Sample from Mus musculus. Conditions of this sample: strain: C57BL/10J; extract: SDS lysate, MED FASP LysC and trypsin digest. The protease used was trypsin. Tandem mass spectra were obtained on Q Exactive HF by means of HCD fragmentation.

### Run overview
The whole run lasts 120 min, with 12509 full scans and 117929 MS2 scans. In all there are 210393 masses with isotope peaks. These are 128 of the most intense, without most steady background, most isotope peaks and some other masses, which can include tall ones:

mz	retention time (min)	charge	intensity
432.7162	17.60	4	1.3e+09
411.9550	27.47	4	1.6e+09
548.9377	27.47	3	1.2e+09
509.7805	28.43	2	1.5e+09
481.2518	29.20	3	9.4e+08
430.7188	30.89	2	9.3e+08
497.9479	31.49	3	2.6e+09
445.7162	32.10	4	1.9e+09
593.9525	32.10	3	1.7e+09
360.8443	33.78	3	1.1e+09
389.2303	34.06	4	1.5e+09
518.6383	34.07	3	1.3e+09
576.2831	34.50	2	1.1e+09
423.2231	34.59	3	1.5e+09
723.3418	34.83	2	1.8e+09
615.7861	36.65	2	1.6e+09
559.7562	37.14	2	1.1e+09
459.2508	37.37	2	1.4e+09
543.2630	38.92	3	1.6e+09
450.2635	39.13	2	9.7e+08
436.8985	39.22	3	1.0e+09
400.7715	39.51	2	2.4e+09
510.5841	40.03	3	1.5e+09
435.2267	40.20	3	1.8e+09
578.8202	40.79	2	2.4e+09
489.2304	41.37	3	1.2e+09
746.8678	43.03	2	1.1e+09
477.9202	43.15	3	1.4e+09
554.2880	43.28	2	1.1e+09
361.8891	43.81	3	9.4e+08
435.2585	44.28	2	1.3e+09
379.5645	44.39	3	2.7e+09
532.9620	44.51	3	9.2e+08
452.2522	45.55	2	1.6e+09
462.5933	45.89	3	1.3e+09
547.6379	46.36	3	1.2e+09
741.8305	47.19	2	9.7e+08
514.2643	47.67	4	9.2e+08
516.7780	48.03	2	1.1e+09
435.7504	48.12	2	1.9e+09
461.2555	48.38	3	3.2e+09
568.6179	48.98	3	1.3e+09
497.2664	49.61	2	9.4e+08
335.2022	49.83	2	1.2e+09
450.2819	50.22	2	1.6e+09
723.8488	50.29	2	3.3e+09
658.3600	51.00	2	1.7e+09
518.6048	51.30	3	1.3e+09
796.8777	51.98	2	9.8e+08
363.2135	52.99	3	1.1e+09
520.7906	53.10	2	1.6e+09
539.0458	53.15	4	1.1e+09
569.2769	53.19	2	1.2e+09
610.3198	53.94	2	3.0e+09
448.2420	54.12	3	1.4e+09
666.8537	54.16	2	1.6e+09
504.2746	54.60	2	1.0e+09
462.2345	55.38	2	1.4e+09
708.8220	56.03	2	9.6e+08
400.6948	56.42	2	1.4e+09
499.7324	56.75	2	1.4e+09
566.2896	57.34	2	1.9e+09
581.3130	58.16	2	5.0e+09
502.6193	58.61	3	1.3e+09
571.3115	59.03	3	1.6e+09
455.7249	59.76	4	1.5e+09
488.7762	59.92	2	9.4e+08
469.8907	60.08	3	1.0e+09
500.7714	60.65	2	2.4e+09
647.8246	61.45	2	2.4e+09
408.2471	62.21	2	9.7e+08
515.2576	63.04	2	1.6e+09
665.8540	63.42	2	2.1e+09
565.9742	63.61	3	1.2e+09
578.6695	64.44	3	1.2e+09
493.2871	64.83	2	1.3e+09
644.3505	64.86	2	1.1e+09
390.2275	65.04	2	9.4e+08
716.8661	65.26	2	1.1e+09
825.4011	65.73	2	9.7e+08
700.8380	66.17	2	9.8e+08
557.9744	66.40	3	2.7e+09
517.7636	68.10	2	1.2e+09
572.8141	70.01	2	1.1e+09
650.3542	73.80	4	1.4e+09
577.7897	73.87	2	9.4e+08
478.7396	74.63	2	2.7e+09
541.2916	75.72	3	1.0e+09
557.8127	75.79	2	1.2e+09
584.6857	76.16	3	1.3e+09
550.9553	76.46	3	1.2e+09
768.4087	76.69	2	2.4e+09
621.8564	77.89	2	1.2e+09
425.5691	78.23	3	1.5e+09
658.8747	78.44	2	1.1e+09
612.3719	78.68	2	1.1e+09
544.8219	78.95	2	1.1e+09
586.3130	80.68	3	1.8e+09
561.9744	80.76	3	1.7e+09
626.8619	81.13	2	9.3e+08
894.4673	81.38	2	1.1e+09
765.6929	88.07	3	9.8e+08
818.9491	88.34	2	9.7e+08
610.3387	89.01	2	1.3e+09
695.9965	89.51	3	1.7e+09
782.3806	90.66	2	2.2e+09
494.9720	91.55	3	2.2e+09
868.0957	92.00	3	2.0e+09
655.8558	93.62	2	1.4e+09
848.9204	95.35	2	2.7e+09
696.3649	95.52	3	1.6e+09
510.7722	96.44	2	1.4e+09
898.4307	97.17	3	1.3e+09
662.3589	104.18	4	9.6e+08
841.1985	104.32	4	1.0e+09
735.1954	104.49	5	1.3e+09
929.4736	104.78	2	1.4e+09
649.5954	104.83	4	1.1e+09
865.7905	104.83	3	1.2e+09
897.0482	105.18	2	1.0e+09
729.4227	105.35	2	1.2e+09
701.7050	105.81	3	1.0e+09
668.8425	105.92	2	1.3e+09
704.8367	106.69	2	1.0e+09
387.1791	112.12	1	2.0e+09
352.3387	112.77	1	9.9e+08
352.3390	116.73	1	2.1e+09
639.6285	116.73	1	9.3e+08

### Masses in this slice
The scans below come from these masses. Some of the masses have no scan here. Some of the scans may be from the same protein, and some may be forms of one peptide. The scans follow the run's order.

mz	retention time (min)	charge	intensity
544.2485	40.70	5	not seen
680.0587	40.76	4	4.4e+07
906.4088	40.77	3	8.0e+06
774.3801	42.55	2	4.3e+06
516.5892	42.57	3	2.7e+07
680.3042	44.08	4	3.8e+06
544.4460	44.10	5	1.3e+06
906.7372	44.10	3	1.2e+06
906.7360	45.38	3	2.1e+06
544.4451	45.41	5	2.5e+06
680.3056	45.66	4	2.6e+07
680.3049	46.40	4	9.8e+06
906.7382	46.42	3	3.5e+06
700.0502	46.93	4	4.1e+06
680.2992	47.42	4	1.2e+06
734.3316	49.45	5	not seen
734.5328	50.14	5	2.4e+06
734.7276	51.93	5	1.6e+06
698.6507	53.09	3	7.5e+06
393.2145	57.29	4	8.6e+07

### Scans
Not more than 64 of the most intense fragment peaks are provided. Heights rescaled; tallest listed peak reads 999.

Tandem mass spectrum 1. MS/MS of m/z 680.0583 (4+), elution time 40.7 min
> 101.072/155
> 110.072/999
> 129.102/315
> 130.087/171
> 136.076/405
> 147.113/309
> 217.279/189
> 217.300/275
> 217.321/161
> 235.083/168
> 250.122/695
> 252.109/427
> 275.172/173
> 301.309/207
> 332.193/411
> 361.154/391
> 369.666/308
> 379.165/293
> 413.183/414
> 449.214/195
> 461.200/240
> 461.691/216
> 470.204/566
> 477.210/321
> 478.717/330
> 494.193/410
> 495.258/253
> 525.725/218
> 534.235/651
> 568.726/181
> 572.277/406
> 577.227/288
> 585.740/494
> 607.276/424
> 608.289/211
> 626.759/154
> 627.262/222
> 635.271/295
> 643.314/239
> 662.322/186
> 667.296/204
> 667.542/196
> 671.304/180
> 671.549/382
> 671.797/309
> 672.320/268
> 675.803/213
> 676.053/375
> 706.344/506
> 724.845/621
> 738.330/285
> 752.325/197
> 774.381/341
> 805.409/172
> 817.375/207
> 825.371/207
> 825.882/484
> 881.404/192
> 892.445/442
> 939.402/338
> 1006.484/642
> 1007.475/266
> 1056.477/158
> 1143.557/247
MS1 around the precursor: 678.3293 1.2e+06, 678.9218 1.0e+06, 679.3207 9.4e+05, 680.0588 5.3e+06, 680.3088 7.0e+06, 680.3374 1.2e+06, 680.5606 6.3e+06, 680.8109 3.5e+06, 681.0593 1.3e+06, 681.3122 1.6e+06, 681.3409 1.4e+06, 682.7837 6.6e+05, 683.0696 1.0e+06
Marked peaks: y1 +K 147.113 | y2 +C 250.122 | y3 +E 379.165 | y4 +D 494.193 | y5 +I 607.276 | y6 +V 706.344 | y7 +V 805.409 | y8 +S 892.445 | y9 +N 1006.484 | y10 +H 1143.557 | y10^2 572.277 | y12^2 +AA 643.314 | y13^2 +Y 724.845 | y14^2 +V 774.381 | y15^2 +C 825.882 | b2 +NH 252.109 | b6 738.330 | b6^2 369.666 | b7^2 +S 413.183 | b8 +N 939.402 | b8^2 470.204 | b9^2 +Q 534.235 | b10^2 +C 585.740 | b11^2 +V 635.271 | b13^2 +YA 752.325 | b18^3 671.304 | y1-H2O 129.102 | y1-NH3 130.087 | y3-H2O 361.154 | y15-NH3^2 817.375 | y16-NH3^2 881.404 | b2-NH3 235.083 | b8-H2O^2 461.200 | b8-NH3^2 461.691 | b9-NH3^2 525.725 | b10-NH3^2 577.227 | b11-NH3^2 626.759 | precursor-NH3^4 675.803 | immonium Q 101.072 | immonium H 110.072 | immonium Y 136.076 | b11-NH3^2 iso1 627.262 | precursor-NH3^4 iso1 676.053
Ranked matches:
* NHRESNSNQCVYAAHNSVVIDECK	very strong
From: Excitatory amino acid transporter 2 (Slc1a2, P43006)

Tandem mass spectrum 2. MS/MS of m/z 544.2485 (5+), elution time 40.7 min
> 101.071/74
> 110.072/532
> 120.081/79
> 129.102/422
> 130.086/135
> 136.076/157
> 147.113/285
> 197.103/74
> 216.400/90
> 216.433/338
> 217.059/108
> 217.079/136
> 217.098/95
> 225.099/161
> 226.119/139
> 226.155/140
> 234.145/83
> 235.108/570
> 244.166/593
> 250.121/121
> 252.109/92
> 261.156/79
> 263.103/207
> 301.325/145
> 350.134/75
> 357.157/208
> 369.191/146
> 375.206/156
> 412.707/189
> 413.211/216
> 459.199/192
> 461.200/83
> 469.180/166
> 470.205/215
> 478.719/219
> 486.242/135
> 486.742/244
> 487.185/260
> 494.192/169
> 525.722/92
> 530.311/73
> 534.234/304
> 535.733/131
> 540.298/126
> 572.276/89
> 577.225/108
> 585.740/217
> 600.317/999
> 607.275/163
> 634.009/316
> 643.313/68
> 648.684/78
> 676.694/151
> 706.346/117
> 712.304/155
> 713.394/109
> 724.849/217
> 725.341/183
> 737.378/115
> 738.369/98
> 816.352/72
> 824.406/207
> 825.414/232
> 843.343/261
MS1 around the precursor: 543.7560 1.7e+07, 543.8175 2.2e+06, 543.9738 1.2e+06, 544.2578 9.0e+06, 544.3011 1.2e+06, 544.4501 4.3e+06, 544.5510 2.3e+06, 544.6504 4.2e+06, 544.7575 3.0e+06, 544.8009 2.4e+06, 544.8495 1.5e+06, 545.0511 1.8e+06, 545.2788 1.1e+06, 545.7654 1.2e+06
The same neutral mass as scan 1, in a different charge state and at about the same time. The peaks in common include scan 1's y1, y2, y4, y5, y6, y10^2, y12^2 and y13^2.
Marked peaks: y1 +K 147.113 | y2 +C 250.121 | y4 +DE 494.192 | y5 +I 607.275 | y6 +V 706.346 | y10^2 572.276 | y12^2 +AA 643.313 | y13^2 +Y 724.849 | b2 +NH 252.109 | b8^2 470.205 | b9^2 +Q 534.234 | b10^2 +C 585.740 | y1-H2O 129.102 | y1-NH3 130.086 | b8-H2O^2 461.200 | b9-NH3^2 525.722 | b10-NH3^2 577.225 | immonium Q 101.071 | immonium H 110.072 | immonium Y 136.076
Ranked matches:
* NHRESNSNQCVYAAHNSVVIDECK	very strong
From: Excitatory amino acid transporter 2 (Slc1a2, P43006)
Probable second peptide in the scan: DFSHPQMPK, charge 2, m/z 543.76; its peaks: y2 244.166 | b2 263.103 | b3 350.134 | y3 375.206 | y5 600.317 | b6 712.304 | y6 737.378 | y7 824.406 | b7 843.343

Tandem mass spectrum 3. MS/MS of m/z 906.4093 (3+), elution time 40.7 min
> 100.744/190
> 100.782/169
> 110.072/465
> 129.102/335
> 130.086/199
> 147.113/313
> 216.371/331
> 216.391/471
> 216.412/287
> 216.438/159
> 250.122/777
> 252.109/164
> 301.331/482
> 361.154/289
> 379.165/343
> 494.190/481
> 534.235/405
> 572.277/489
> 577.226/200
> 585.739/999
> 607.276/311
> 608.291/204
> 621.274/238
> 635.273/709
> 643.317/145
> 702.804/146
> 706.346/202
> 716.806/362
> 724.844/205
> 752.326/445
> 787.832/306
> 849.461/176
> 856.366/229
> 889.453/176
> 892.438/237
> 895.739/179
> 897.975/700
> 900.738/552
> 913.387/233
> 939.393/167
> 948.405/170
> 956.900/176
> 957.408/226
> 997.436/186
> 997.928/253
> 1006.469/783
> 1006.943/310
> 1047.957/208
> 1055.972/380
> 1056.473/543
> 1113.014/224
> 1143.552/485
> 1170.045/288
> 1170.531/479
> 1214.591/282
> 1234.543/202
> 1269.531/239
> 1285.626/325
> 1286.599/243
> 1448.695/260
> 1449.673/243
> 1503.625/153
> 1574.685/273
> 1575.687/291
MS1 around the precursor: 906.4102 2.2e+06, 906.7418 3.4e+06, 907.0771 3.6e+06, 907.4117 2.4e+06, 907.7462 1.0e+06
The same neutral mass as scan 2, in a different charge state and at about the same time. The peaks in common include that scan's y1, y2, y4, y5, y6, y10^2, y12^2 and y13^2.
Marked peaks: y1 +K 147.113 | y2 +C 250.122 | y3 +E 379.165 | y4 +D 494.190 | y5 +I 607.276 | y6 +V 706.346 | y8 +SV 892.438 | y9 +N 1006.469 | y10 +H 1143.552 | y10^2 572.277 | y11 +A 1214.591 | y12 +A 1285.626 | y12^2 643.317 | y13 +Y 1448.695 | y13^2 724.844 | b2 +NH 252.109 | b8 939.393 | b9^2 +Q 534.235 | b10^2 +C 585.739 | b11 +V 1269.531 | b11^2 635.273 | b12^2 +Y 716.806 | b13 +A 1503.625 | b13^2 752.326 | b14 +A 1574.685 | b14^2 787.832 | b15^2 +H 856.366 | b16^2 +N 913.387 | b17^2 +S 956.900 | b19^2 +VV 1055.972 | b21^2 +ID 1170.045 | b22^2 +E 1234.543 | y1-H2O 129.102 | y1-NH3 130.086 | y3-H2O 361.154 | b10-NH3^2 577.226 | b17-NH3^2 948.405 | b18-H2O^2 997.436 | b18-NH3^2 997.928 | precursor-NH3^3 900.738 | immonium H 110.072 | b17^2 iso1 957.408 | b19^2 iso1 1056.473 | b14 iso1 1575.687
Ranked matches:
* NHRESNSNQCVYAAHNSVVIDECK	very strong
From: Excitatory amino acid transporter 2 (Slc1a2, P43006)

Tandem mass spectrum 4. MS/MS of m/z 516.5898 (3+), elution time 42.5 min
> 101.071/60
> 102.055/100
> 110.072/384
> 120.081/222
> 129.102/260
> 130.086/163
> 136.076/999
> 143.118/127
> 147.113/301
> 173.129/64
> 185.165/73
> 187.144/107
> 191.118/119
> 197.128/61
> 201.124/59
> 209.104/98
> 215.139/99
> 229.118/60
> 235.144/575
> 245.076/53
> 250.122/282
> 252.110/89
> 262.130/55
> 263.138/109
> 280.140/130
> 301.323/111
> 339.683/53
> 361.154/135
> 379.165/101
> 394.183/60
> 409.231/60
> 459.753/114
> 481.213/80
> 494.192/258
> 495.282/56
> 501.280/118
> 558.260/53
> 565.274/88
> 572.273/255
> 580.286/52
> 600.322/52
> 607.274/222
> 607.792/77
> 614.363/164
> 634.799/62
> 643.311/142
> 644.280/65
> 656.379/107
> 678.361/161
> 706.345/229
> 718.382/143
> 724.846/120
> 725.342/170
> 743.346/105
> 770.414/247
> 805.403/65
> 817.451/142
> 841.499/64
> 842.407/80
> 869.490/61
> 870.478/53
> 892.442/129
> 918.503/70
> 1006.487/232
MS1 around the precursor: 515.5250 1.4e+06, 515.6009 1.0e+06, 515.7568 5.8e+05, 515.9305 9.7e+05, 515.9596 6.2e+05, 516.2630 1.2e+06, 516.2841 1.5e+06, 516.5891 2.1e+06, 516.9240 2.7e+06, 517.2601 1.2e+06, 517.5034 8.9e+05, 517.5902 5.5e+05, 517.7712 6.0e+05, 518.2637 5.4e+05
Compared with scan 1, this peptide measures about 1169.46 Da lighter. The peaks in common include scan 1's y5, y6, y7, y8, y9, y10^2, y12^2 and y13^2.
Marked peaks: y1 +K 147.113 | y2 +C 250.122 | y3 +E 379.165 | y4 +D 494.192 | y5 +I 607.274 | y6 +V 706.345 | y7 +V 805.403 | y8 +S 892.442 | y9 +N 1006.487 | y10^2 +H 572.273 | y11^2 +A 607.792 | y12^2 +A 643.311 | y13^2 +Y 724.846 | b2 +VY 263.138 | b7 743.346 | b8 +V 842.407 | y1-H2O 129.102 | y1-NH3 130.086 | y3-H2O 361.154 | y12-NH3^2 634.799 | b7-H2O 725.342 | a2 235.144 | ID-CO internal 201.124 | AH internal 209.104 | ID internal 229.118 | DE internal 245.076 | HN internal 252.110 | AAH internal 280.140 | AAHN internal 394.183 | immonium E 102.055 | immonium H 110.072 | immonium Y 136.076
Ranked matches:
* VYAAHNSVVIDECK	very strong
From: Excitatory amino acid transporter 2 (Slc1a2, P43006)

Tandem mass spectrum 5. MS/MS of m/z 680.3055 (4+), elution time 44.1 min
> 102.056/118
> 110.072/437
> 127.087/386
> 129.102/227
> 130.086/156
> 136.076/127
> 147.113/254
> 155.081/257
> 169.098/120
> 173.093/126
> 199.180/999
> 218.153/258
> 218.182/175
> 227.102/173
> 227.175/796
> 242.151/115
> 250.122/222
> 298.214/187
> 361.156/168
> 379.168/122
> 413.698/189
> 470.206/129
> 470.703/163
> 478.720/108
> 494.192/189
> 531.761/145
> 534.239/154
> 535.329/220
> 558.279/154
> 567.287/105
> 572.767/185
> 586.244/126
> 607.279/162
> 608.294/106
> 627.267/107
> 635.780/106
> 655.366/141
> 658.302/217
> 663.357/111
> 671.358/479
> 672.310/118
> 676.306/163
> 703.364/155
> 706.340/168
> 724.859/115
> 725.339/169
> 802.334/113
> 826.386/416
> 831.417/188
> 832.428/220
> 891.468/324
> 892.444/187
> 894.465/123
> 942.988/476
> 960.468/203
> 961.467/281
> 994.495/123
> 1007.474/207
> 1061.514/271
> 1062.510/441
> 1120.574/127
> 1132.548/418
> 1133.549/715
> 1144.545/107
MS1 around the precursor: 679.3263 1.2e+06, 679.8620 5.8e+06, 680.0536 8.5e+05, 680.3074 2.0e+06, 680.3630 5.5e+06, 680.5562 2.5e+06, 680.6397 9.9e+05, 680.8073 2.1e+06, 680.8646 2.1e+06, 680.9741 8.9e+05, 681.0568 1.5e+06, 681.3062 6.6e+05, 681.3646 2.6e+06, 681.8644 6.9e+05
Compared with scan 2, the neutral mass is about 0.99 Da heavier. Recurring here: scan 2's b8^2, b9^2, y1, y2, y4, y5 and y6. Shifted by that mass, divided by the ion's charge: scan 2's y10^2 to 572.767, y13^2 to 725.339.
Marked peaks: y1 +K 147.113 | y2 +C 250.122 | y3 +E 379.168 | y4 +D 494.192 | y5 +I 607.279 | y6 +V 706.340 | y8 +SV 892.444 | y9 +N[+0.9840] 1007.474 | y10 +H 1144.545 | y10^2 572.767 | y11^2 +A 608.294 | y13^2 +YA 725.339 | y15^2 +CV 826.386 | b8^2 470.206 | b9^2 +Q 534.239 | y1-H2O 129.102 | y1-NH3 130.086 | y3-H2O 361.156 | immonium E 102.056 | immonium H 110.072 | immonium Y 136.076
Ranked matches:
* NHRESNSNQCVYAAHN[+0.9840]SVVIDECK	very strong
From: Excitatory amino acid transporter 2 (Slc1a2, P43006)

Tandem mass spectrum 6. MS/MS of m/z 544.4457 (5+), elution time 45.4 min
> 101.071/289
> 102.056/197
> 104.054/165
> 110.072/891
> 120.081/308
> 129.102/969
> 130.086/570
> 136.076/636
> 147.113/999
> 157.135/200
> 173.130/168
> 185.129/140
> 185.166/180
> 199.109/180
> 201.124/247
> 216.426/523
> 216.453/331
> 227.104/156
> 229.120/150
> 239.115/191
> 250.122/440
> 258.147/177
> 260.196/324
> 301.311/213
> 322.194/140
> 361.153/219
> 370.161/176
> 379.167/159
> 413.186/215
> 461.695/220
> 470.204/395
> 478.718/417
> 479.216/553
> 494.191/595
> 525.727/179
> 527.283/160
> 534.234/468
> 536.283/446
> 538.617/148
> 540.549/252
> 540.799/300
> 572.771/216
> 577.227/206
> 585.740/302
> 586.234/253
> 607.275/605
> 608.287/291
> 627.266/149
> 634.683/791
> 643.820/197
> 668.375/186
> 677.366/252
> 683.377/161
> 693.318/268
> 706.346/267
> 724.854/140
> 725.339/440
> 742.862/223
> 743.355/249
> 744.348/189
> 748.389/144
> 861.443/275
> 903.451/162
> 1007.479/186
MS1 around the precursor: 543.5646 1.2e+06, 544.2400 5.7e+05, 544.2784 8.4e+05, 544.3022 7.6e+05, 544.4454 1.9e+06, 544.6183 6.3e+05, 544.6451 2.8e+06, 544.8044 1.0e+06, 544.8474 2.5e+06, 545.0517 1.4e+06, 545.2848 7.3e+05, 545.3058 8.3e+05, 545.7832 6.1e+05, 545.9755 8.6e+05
The same neutral mass as scan 5, in a different charge state. The peaks in common include that scan's y3, y4, y5, y6, y9, y10^2, y11^2 and y13^2.
Marked peaks: y1 +K 147.113 | y2 +C 250.122 | y3 +E 379.167 | y4 +D 494.191 | y5 +I 607.275 | y6 +V 706.346 | y9 +N[+0.9840]SV 1007.479 | y10^2 +H 572.771 | y11^2 +A 608.287 | y13^2 +YA 725.339 | b7^2 413.186 | b8^2 +N 470.204 | b9^2 +Q 534.234 | b10^2 +C 585.740 | y1-H2O 129.102 | y1-NH3 130.086 | y3-H2O 361.153 | b8-NH3^2 461.695 | b9-NH3^2 525.727 | b10-NH3^2 577.227 | ID-CO internal 201.124 | ID internal 229.120 | immonium Q 101.071 | immonium E 102.056 | immonium H 110.072 | immonium Y 136.076
Ranked matches:
* NHRESNSNQCVYAAHN[+0.9840]SVVIDECK	strong
From: Excitatory amino acid transporter 2 (Slc1a2, P43006)

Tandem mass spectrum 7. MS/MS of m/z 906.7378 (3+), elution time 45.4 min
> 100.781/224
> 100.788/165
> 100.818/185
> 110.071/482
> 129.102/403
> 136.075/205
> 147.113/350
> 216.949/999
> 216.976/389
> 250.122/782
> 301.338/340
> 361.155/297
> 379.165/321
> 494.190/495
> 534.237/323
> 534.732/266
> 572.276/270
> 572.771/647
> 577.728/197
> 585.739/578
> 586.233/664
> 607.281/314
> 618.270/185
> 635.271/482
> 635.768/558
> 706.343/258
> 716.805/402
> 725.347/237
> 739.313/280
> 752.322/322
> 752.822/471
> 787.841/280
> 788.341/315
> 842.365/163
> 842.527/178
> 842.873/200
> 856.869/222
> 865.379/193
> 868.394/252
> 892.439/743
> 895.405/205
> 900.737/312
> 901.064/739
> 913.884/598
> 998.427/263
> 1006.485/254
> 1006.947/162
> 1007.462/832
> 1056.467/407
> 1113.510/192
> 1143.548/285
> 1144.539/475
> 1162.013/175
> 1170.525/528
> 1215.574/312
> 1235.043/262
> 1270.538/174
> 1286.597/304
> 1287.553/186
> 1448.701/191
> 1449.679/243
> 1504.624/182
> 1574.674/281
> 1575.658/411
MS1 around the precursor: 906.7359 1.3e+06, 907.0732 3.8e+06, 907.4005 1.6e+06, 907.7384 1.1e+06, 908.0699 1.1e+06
Same neutral mass as scan 6, in a different charge state and at about the same time. Shared peaks include scan 6's y2, y3, y4, y5, y6, y9, y10^2 and y13^2.
Marked peaks: y1 +K 147.113 | y2 +C 250.122 | y3 +E 379.165 | y4 +D 494.190 | y5 +I 607.281 | y6 +V 706.343 | y8 +SV 892.439 | y9 +N[+0.9840] 1007.462 | y10 +H 1144.539 | y10^2 572.771 | y11 +A 1215.574 | y12 +A 1286.597 | y13 +Y 1449.679 | y13^2 725.347 | b9^2 534.237 | b10^2 +C 585.739 | b11^2 +V 635.271 | b12^2 +Y 716.805 | b13^2 +A 752.322 | b14 +A 1574.674 | b14^2 787.841 | b16^2 +HN[+0.9840] 913.884 | b18^2 +SV 1006.947 | b19^2 +V 1056.467 | b21^2 +ID 1170.525 | b22^2 +E 1235.043 | y1-H2O 129.102 | y3-H2O 361.155 | b18-NH3^2 998.427 | b21-NH3^2 1162.013 | precursor-H2O^3 900.737 | precursor-NH3^3 901.064 | immonium H 110.071 | immonium Y 136.075 | b11^2 iso1 635.768 | b13^2 iso1 752.822 | b14^2 iso1 788.341
Ranked matches:
* NHRESNSNQCVYAAHN[+0.9840]SVVIDECK	moderate
From: Excitatory amino acid transporter 2 (Slc1a2, P43006), if the peptide is right

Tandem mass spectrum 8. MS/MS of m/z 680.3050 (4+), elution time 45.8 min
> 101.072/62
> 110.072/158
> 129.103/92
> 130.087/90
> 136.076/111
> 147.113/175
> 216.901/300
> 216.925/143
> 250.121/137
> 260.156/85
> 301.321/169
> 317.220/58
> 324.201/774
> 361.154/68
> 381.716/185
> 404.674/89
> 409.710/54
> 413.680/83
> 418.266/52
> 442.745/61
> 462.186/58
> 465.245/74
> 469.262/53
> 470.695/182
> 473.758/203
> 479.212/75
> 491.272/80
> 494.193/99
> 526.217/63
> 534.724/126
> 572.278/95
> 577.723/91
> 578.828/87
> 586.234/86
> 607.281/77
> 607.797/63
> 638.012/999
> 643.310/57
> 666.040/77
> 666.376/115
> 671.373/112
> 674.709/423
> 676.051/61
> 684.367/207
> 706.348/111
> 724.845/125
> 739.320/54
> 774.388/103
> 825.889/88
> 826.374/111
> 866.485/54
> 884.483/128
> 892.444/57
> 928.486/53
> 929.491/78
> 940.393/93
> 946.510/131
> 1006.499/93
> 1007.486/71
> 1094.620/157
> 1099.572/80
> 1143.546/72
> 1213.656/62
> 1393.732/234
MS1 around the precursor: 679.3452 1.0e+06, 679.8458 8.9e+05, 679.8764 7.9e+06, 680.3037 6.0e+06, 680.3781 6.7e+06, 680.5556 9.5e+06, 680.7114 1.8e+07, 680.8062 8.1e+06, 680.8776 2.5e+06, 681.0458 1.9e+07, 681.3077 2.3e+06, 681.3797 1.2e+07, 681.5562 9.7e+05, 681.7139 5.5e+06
Marked peaks: y1 +K 147.113 | y2 +C 250.121 | y4 +DE 494.193 | y5 +I 607.281 | y6 +V 706.348 | y8 +SV 892.444 | y9 +N 1006.499 | y10 +H 1143.546 | y10^2 572.278 | y11^2 +A 607.797 | y12^2 +A 643.310 | y13^2 +Y 724.845 | y14^2 +V 774.388 | y15^2 +C 825.889 | b6 739.320 | b7^2 +S 413.680 | b8 +N 940.393 | b8^2 470.695 | b9^2 +Q 534.724 | b10^2 +C 586.234 | y1-H2O 129.103 | y1-NH3 130.087 | y3-H2O 361.154 | b7-H2O^2 404.674 | b8-NH3^2 462.186 | b9-NH3^2 526.217 | b10-NH3^2 577.723 | precursor-NH3^4 676.051 | immonium Q 101.072 | immonium H 110.072 | immonium Y 136.076
Ranked matches:
* N[+0.9840]HRESNSNQCVYAAHNSVVIDECK	weak
* NHRESN[+0.9840]SNQCVYAAHNSVVIDECK	weak
* NHRESNSN[+0.9840]QCVYAAHNSVVIDECK	very weak
The site of the modification is ambiguous.
From: Excitatory amino acid transporter 2 (Slc1a2, P43006)

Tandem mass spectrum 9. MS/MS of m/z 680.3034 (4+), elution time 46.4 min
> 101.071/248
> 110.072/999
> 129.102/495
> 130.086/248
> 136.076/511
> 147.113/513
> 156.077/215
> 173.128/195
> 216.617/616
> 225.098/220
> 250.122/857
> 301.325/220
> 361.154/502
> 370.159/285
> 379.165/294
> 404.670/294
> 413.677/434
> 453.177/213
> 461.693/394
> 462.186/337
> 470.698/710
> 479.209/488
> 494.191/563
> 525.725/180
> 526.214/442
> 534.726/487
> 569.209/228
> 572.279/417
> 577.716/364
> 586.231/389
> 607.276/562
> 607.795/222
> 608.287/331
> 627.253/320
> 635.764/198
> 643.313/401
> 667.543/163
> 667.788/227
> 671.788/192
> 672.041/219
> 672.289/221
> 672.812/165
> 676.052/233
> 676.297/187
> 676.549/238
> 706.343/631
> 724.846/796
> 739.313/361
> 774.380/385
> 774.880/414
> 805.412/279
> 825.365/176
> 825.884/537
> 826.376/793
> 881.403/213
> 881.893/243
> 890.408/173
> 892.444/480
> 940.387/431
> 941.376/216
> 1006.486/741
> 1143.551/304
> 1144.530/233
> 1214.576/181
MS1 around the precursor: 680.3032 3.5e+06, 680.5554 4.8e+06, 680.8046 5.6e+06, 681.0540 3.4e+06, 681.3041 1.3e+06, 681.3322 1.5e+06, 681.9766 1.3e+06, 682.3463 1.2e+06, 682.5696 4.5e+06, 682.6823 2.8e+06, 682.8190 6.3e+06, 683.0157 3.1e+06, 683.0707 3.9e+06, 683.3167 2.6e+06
Same neutral mass as scan 6, at another charge. A modification may sit on another residue here, which would move the fragments between the two sites. Shared peaks include scan 6's y1, y2, y3, y4, y5 and y6.
Marked peaks: y1 +K 147.113 | y2 +C 250.122 | y3 +E 379.165 | y4 +D 494.191 | y5 +I 607.276 | y6 +V 706.343 | y7 +V 805.412 | y8 +S 892.444 | y9 +N 1006.486 | y10 +H 1143.551 | y10^2 572.279 | y11 +A 1214.576 | y11^2 607.795 | y12^2 +A 643.313 | y13^2 +Y 724.846 | y14^2 +V 774.380 | y15^2 +C 825.884 | b6 739.313 | b6^2 370.159 | b7^2 +S 413.677 | b8 +N 940.387 | b8^2 470.698 | b9^2 +Q 534.726 | b10^2 +C 586.231 | b11^2 +V 635.764 | y1-H2O 129.102 | y1-NH3 130.086 | y3-H2O 361.154 | y16-NH3^2 881.403 | b7-H2O^2 404.670 | b8-H2O^2 461.693 | b8-NH3^2 462.186 | b9-H2O^2 525.725 | b9-NH3^2 526.214 | b10-NH3^2 577.716 | b11-NH3^2 627.253 | precursor-NH3^4 676.052 | immonium Q 101.071 | immonium H 110.072 | immonium Y 136.076 | precursor-NH3^4 iso1 676.297 | precursor-NH3^4 iso2 676.549 | y14^2 iso1 774.880
Ranked matches:
* NHRESN[+0.9840]SNQCVYAAHNSVVIDECK	weak
* N[+0.9840]HRESNSNQCVYAAHNSVVIDECK	weak
The site of the modification is ambiguous.
From: Excitatory amino acid transporter 2 (Slc1a2, P43006)

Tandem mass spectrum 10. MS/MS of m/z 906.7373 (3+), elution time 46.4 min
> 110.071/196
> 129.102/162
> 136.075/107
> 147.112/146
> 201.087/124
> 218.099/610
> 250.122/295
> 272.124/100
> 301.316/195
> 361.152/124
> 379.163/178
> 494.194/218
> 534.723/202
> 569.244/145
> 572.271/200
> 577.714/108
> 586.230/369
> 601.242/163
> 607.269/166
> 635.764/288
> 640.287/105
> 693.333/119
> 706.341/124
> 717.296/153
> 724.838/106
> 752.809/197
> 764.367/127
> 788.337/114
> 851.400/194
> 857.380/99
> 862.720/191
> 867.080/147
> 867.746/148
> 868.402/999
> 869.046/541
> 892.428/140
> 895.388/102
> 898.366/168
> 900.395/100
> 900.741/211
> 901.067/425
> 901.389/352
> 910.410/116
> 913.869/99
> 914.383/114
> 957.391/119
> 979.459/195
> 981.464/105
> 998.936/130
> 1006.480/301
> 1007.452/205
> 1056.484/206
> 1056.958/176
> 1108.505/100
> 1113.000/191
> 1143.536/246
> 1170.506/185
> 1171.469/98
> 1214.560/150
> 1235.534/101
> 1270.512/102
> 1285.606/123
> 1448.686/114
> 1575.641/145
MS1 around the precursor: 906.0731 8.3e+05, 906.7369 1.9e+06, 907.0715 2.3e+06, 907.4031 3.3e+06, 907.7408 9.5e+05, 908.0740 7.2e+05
Marked peaks: y1 +K 147.112 | y2 +C 250.122 | y3 +E 379.163 | y4 +D 494.194 | y5 +I 607.269 | y6 +V 706.341 | y8 +SV 892.428 | y9 +N 1006.480 | y10 +H 1143.536 | y10^2 572.271 | y11 +A 1214.560 | y12 +A 1285.606 | y13 +Y 1448.686 | y13^2 724.838 | b9^2 534.723 | b10 +C 1171.469 | b10^2 586.230 | b11 +V 1270.512 | b11^2 635.764 | b12^2 +Y 717.296 | b13^2 +A 752.809 | b14 +A 1575.641 | b14^2 788.337 | b16^2 +HN 913.869 | b17^2 +S 957.391 | b19^2 +VV 1056.484 | b20^2 +I 1113.000 | b21^2 +D 1170.506 | y1-H2O 129.102 | y3-H2O 361.152 | y18-H2O^2 981.464 | b10-NH3^2 577.714 | precursor-H2O^3 900.741 | precursor-NH3^3 901.067 | immonium H 110.071 | immonium Y 136.075
Ranked matches:
* N[+0.9840]HRESNSNQCVYAAHNSVVIDECK	weak
* NHRESN[+0.9840]SNQCVYAAHNSVVIDECK	very weak
* NHRESNSN[+0.9840]QCVYAAHNSVVIDECK	very weak
The site of the modification is ambiguous.
From: Excitatory amino acid transporter 2 (Slc1a2, P43006)

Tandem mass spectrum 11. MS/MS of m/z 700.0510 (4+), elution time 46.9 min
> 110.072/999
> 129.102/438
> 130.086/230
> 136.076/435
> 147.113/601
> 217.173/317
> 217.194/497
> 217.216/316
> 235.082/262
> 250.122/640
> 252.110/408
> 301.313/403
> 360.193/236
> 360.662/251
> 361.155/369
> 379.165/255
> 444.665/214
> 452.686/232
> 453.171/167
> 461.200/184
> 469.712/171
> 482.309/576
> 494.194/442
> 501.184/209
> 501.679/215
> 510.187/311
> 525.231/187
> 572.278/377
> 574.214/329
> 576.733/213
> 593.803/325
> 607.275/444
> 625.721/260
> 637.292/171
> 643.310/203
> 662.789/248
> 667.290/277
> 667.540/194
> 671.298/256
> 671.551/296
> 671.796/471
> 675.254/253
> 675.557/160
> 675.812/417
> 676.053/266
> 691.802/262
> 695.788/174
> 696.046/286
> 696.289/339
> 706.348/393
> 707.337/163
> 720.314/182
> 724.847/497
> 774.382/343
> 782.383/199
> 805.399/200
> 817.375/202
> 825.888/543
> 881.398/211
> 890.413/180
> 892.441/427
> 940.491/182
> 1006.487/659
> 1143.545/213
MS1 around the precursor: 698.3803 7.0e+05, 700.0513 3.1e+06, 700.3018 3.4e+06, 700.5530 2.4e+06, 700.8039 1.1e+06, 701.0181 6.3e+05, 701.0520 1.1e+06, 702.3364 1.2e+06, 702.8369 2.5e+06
Compared with scan 2, this peptide measures about 79.97 Da heavier. Shared peaks include scan 2's y1, y2, y4, y5, y6, y10^2, y12^2 and y13^2. Moved by the same mass, divided by the ion's charge: that scan's b8^2 to 510.187, b9^2 to 574.214, b10^2 to 625.721.
Marked peaks: y1 +K 147.113 | y2 +C 250.122 | y3 +E 379.165 | y4 +D 494.194 | y5 +I 607.275 | y6 +V 706.348 | y7 +V 805.399 | y8 +S 892.441 | y9 +N 1006.487 | y10 +H 1143.545 | y10^2 572.278 | y12^2 +AA 643.310 | y13^2 +Y 724.847 | y14^2 +V 774.382 | y15^2 +C 825.888 | b2 +NH 252.110 | b7^2 453.171 | b8^2 +N 510.187 | b9^2 +Q 574.214 | b10^2 +C 625.721 | b11^2 +V 675.254 | y1-H2O 129.102 | y1-NH3 130.086 | y3-H2O 361.155 | y15-NH3^2 817.375 | y16-NH3^2 881.398 | b2-NH3 235.082 | b6-H3PO4 720.314 | b6-H3PO4^2 360.662 | b8-H3PO4^2 461.200 | b8-H2O^2 501.184 | b8-NH3^2 501.679 | b9-H3PO4^2 525.231 | b10-H3PO4^2 576.733 | precursor-H3PO4^4 675.557 | precursor-NH3^4 695.788 | immonium H 110.072 | immonium Y 136.076 | precursor-H3PO4^4 iso1 675.812
Ranked matches:
* NHRES[+79.9663]NSNQCVYAAHNSVVIDECK	strong
From: Excitatory amino acid transporter 2 (Slc1a2, P43006)

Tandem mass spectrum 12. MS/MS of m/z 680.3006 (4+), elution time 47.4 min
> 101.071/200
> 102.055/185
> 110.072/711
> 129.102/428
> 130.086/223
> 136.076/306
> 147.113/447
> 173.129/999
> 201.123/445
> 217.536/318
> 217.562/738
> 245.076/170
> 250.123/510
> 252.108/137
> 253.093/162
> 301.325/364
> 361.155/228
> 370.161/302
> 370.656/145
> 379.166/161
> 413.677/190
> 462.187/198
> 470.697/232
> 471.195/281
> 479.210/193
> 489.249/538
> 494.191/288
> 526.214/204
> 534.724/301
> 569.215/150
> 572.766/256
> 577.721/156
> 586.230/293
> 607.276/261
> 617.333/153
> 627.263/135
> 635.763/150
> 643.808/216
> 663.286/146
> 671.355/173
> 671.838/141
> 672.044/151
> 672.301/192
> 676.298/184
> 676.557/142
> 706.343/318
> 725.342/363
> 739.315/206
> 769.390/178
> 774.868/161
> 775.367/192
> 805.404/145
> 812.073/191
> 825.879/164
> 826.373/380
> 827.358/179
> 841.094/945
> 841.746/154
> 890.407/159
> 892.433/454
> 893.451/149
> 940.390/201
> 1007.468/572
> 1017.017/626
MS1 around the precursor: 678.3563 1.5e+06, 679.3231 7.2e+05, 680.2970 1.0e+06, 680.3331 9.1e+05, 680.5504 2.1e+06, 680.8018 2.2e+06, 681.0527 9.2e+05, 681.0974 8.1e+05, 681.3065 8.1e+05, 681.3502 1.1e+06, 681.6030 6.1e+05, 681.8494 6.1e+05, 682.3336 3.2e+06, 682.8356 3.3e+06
The same neutral mass as scan 6, at another charge, but 2 min later. A modification may sit on another residue here, which would move the fragments between the two sites. Recurring here: scan 6's y1, y2, y3, y4, y5 and y6.
Marked peaks: y1 +K 147.113 | y2 +C 250.123 | y3 +E 379.166 | y4 +D 494.191 | y5 +I 607.276 | y6 +V 706.343 | y7 +V 805.404 | y8 +S 892.433 | y15^2 825.879 | b2 +N[+0.9840]H 253.093 | b6 739.315 | b6^2 370.161 | b7^2 +S 413.677 | b8 +N 940.390 | b8^2 470.697 | b9^2 +Q 534.724 | b10^2 +C 586.230 | b11^2 +V 635.763 | y1-H2O 129.102 | y1-NH3 130.086 | y3-H2O 361.155 | b8-NH3^2 462.187 | b9-NH3^2 526.214 | b10-NH3^2 577.721 | b11-NH3^2 627.263 | immonium Q 101.071 | immonium E 102.055 | immonium H 110.072 | immonium Y 136.076
Ranked matches:
* N[+0.9840]HRESNSNQCVYAAHNSVVIDECK	weak
* NHRESN[+0.9840]SNQCVYAAHNSVVIDECK	very weak
The site of the modification is ambiguous.
From: Excitatory amino acid transporter 2 (Slc1a2, P43006)

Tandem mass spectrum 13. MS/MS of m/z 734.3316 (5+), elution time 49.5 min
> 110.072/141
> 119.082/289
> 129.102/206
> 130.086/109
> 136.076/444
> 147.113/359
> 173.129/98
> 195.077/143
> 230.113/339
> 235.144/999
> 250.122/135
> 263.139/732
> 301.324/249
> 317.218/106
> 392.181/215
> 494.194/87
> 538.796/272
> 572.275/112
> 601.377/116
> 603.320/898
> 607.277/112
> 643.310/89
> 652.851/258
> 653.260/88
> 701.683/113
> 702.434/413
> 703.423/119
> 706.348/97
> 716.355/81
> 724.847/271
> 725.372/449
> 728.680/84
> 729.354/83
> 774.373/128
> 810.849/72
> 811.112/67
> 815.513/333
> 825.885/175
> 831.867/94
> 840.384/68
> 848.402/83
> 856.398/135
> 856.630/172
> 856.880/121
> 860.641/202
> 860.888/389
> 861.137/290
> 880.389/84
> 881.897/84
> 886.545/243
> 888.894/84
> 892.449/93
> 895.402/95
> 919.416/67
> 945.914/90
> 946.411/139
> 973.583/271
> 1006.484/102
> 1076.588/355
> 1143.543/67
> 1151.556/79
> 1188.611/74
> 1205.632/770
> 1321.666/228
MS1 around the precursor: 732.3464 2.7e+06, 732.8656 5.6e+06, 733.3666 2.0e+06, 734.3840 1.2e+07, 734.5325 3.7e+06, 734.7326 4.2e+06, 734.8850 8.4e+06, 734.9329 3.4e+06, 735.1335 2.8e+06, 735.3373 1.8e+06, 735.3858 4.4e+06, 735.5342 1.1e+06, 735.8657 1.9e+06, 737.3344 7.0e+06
Relative to scan 2, the neutral mass is about 950.42 Da heavier. Recurring here: that scan's y1, y2, y4, y5, y6, y10^2, y12^2 and y13^2.
Marked peaks: y1 +K 147.113 | y2 +C 250.122 | y4 +DE 494.194 | y5 +I 607.277 | y6 +V 706.348 | y8 +SV 892.449 | y9 +N 1006.484 | y10 +H 1143.543 | y10^2 572.275 | y12^2 +AA 643.310 | y13^2 +Y 724.847 | y14^2 +V 774.373 | y15^2 +C 825.885 | b2 +TQ 230.113 | y1-H2O 129.102 | y1-NH3 130.086 | immonium H 110.072 | immonium Y 136.076
Ranked matches:
* TQSIYDDKNHRESNSNQCVYAAHNSVVIDECK	strong
From: Excitatory amino acid transporter 2 (Slc1a2, P43006)
Probable second peptide in the scan: YVECSALTQRGLK, charge 2, m/z 734.38; its peaks: b2 263.139 | y3 317.218 | b3 392.181 | y5 601.377 | b6 653.260 | y7 815.513 | y8 886.545 | y9 973.583 | y10 1076.588 | b10 1151.556 | y11 1205.632

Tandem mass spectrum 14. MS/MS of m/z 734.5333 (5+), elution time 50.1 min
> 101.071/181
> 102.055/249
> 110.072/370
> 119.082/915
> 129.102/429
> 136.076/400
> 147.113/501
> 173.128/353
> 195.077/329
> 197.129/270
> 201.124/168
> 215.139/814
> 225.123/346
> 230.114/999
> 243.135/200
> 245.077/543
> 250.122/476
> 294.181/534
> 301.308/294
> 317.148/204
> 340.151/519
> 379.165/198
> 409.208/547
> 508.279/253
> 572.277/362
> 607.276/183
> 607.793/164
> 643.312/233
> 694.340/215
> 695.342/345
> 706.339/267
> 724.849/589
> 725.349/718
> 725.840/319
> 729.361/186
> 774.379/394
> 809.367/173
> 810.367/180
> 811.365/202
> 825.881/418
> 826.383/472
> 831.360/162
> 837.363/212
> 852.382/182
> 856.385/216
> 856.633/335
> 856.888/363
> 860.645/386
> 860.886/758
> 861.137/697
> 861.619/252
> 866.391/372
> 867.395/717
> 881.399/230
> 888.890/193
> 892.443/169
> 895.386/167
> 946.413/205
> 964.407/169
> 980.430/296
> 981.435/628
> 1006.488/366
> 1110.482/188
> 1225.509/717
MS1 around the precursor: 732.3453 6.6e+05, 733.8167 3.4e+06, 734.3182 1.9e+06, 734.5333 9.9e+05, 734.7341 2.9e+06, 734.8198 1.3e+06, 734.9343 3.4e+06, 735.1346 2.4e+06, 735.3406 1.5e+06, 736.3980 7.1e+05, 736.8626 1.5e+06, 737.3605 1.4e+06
Marked peaks: y1 +K 147.113 | y2 +C 250.122 | y3 +E 379.165 | y5 +ID 607.276 | y6 +V 706.339 | y8 +SV 892.443 | y9 +N 1006.488 | y10^2 +H 572.277 | y11^2 +A 607.793 | y12^2 +A 643.312 | y13^2 +Y 724.849 | y14^2 +V 774.379 | y15^2 +C 825.881 | b2 +TQ 230.114 | b3 +S 317.148 | b15^2 888.890 | y1-H2O 129.102 | y16-NH3^2 881.399 | y18-H2O^2 981.435 | immonium Q 101.071 | immonium E 102.055 | immonium H 110.072 | immonium Y 136.076 | y13^2 iso1 725.349 | y15^2 iso1 826.383
Ranked matches:
* TQSIYDDKN[+0.9840]HRESNSNQCVYAAHNSVVIDECK	weak
* TQSIYDDKNHRESN[+0.9840]SNQCVYAAHNSVVIDECK	very weak
* TQSIYDDKNHRESNSNQCVYAAHNSVVIDECK via the M+1 peak	very weak
From: Excitatory amino acid transporter 2 (Slc1a2, P43006)

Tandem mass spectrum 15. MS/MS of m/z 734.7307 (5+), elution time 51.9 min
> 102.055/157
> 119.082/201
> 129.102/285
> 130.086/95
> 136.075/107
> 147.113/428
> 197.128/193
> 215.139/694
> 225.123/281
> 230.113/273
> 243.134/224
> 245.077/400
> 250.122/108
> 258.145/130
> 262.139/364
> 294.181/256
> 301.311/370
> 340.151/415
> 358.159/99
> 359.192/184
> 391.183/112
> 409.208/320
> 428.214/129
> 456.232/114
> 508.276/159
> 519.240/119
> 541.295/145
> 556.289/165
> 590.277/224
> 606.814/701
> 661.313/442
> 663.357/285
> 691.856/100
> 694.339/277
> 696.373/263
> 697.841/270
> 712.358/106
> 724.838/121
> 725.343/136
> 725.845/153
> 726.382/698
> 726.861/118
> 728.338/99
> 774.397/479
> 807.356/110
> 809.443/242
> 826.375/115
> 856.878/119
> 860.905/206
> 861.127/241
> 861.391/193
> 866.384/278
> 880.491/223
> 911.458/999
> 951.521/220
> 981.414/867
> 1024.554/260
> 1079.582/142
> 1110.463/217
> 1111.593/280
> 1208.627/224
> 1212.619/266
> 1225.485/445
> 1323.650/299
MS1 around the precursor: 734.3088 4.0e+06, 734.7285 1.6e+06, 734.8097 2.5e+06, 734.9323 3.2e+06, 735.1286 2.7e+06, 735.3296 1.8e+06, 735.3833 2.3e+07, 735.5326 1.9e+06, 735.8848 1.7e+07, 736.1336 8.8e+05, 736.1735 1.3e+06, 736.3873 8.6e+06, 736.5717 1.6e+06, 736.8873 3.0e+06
Marked peaks: y1 +K 147.113 | y2 +C 250.122 | y13^2 725.343 | y15^2 +CV 826.375 | b2 +TQ 230.113 | y1-H2O 129.102 | y1-NH3 130.086 | immonium E 102.055 | immonium Y 136.075 | y13^2 iso1 725.845
Ranked matches:
* TQSIYDDKNHRESNSNQCVYAAHN[+0.9840]SVVIDECK via the M+1 peak	very weak
* TQSIYDDKNHRESNSN[+0.9840]QCVYAAHNSVVIDECK via the M+1 peak	very weak
* TQSIYDDKNHRESN[+0.9840]SNQCVYAAHNSVVIDECK via the M+1 peak	very weak
* TQSIYDDKN[+0.9840]HRESNSNQCVYAAHNSVVIDECK via the M+1 peak	very weak
From: Excitatory amino acid transporter 2 (Slc1a2, P43006), if the peptide is right

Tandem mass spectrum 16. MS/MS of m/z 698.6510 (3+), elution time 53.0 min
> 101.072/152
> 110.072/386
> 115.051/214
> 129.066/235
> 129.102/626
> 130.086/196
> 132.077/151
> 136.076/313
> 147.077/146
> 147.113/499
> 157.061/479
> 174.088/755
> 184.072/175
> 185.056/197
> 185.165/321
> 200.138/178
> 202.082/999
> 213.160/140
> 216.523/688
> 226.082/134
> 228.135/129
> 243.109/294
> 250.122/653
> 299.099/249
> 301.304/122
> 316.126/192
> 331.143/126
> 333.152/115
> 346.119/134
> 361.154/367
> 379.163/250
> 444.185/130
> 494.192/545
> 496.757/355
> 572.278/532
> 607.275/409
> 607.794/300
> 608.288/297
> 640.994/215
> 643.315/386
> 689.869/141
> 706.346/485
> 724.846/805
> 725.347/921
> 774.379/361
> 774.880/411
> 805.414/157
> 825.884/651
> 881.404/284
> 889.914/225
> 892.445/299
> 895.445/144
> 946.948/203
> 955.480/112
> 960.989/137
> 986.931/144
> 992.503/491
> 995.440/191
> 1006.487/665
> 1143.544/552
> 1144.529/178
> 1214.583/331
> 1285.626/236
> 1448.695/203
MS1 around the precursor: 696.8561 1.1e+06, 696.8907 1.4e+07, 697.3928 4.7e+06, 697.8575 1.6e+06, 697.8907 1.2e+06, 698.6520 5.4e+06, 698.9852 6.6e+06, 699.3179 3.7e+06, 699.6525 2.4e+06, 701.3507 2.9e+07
Relative to scan 4, this peptide measures about 546.18 Da heavier. The peaks in common include scan 4's y6, y7, y8, y9, y10^2, y11^2, y12^2 and y13^2.
Marked peaks: y1 +K 147.113 | y2 +C 250.122 | y3 +E 379.163 | y4 +D 494.192 | y5 +I 607.275 | y6 +V 706.346 | y7 +V 805.414 | y8 +S 892.445 | y9 +N 1006.487 | y10 +H 1143.544 | y10^2 572.278 | y11 +A 1214.583 | y11^2 607.794 | y12 +A 1285.626 | y12^2 643.315 | y13 +Y 1448.695 | y13^2 724.846 | y14^2 +V 774.379 | y15^2 +C 825.884 | y16^2 +Q 889.914 | b2 +NS 202.082 | b3 +N 316.126 | b4 +Q 444.185 | y1-H2O 129.102 | y1-NH3 130.086 | y3-H2O 361.154 | y16-NH3^2 881.404 | b2-H2O 184.072 | b2-NH3 185.056 | b3-NH3 299.099 | a2 174.088 | VI-CO internal 185.165 | VI internal 213.160 | NQ internal 243.109 | QCV internal 331.143 | NQC internal 346.119 | immonium Q 101.072 | immonium H 110.072 | immonium Y 136.076 | y13^2 iso1 725.347 | y14^2 iso1 774.880
Ranked matches:
* NSNQCVYAAHNSVVIDECK	very strong
From: Excitatory amino acid transporter 2 (Slc1a2, P43006)

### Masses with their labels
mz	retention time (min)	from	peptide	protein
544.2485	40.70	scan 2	NHRESNSNQCVYAAHNSVVIDECK	Slc1a2
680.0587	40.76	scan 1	NHRESNSNQCVYAAHNSVVIDECK	Slc1a2
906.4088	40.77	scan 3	NHRESNSNQCVYAAHNSVVIDECK	Slc1a2
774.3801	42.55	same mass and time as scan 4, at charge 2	VYAAHNSVVIDECK	Slc1a2
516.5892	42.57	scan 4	VYAAHNSVVIDECK	Slc1a2
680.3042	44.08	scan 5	NHRESNSNQCVYAAHN[+0.9840]SVVIDECK	Slc1a2
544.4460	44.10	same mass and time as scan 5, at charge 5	NHRESNSNQCVYAAHN[+0.9840]SVVIDECK	Slc1a2
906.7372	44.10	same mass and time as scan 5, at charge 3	NHRESNSNQCVYAAHN[+0.9840]SVVIDECK	Slc1a2
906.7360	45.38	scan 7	NHRESNSNQCVYAAHN[+0.9840]SVVIDECK (uncertain)	Slc1a2, if the peptide is right
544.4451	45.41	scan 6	NHRESNSNQCVYAAHN[+0.9840]SVVIDECK	Slc1a2
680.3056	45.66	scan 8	N[+0.9840]HRESNSNQCVYAAHNSVVIDECK (site uncertain)	Slc1a2
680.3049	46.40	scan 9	NHRESN[+0.9840]SNQCVYAAHNSVVIDECK (site uncertain)	Slc1a2
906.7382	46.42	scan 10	N[+0.9840]HRESNSNQCVYAAHNSVVIDECK (site uncertain)	Slc1a2
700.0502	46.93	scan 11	NHRES[+79.9663]NSNQCVYAAHNSVVIDECK	Slc1a2
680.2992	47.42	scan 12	N[+0.9840]HRESNSNQCVYAAHNSVVIDECK (site uncertain)	Slc1a2
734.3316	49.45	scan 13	TQSIYDDKNHRESNSNQCVYAAHNSVVIDECK	Slc1a2
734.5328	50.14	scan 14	TQSIYDDKN[+0.9840]HRESNSNQCVYAAHNSVVIDECK (modification uncertain)	Slc1a2
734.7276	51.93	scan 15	TQSIYDDKNHRESNSNQCVYAAHN[+0.9840]SVVIDECK via the M+1 peak (only a guess)	Slc1a2, if the peptide is right
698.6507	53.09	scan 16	NSNQCVYAAHNSVVIDECK	Slc1a2
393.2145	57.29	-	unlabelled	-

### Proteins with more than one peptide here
- Scans 1, 2, 3, 4, 5, 6, 8, 9, 10, 11, 12, 13, 14 and 16: 4 peptides of Excitatory amino acid transporter 2 (Slc1a2, P43006). These scans cover residues 518-549 of its 572 residues. Scans 7 and 15 may belong here too.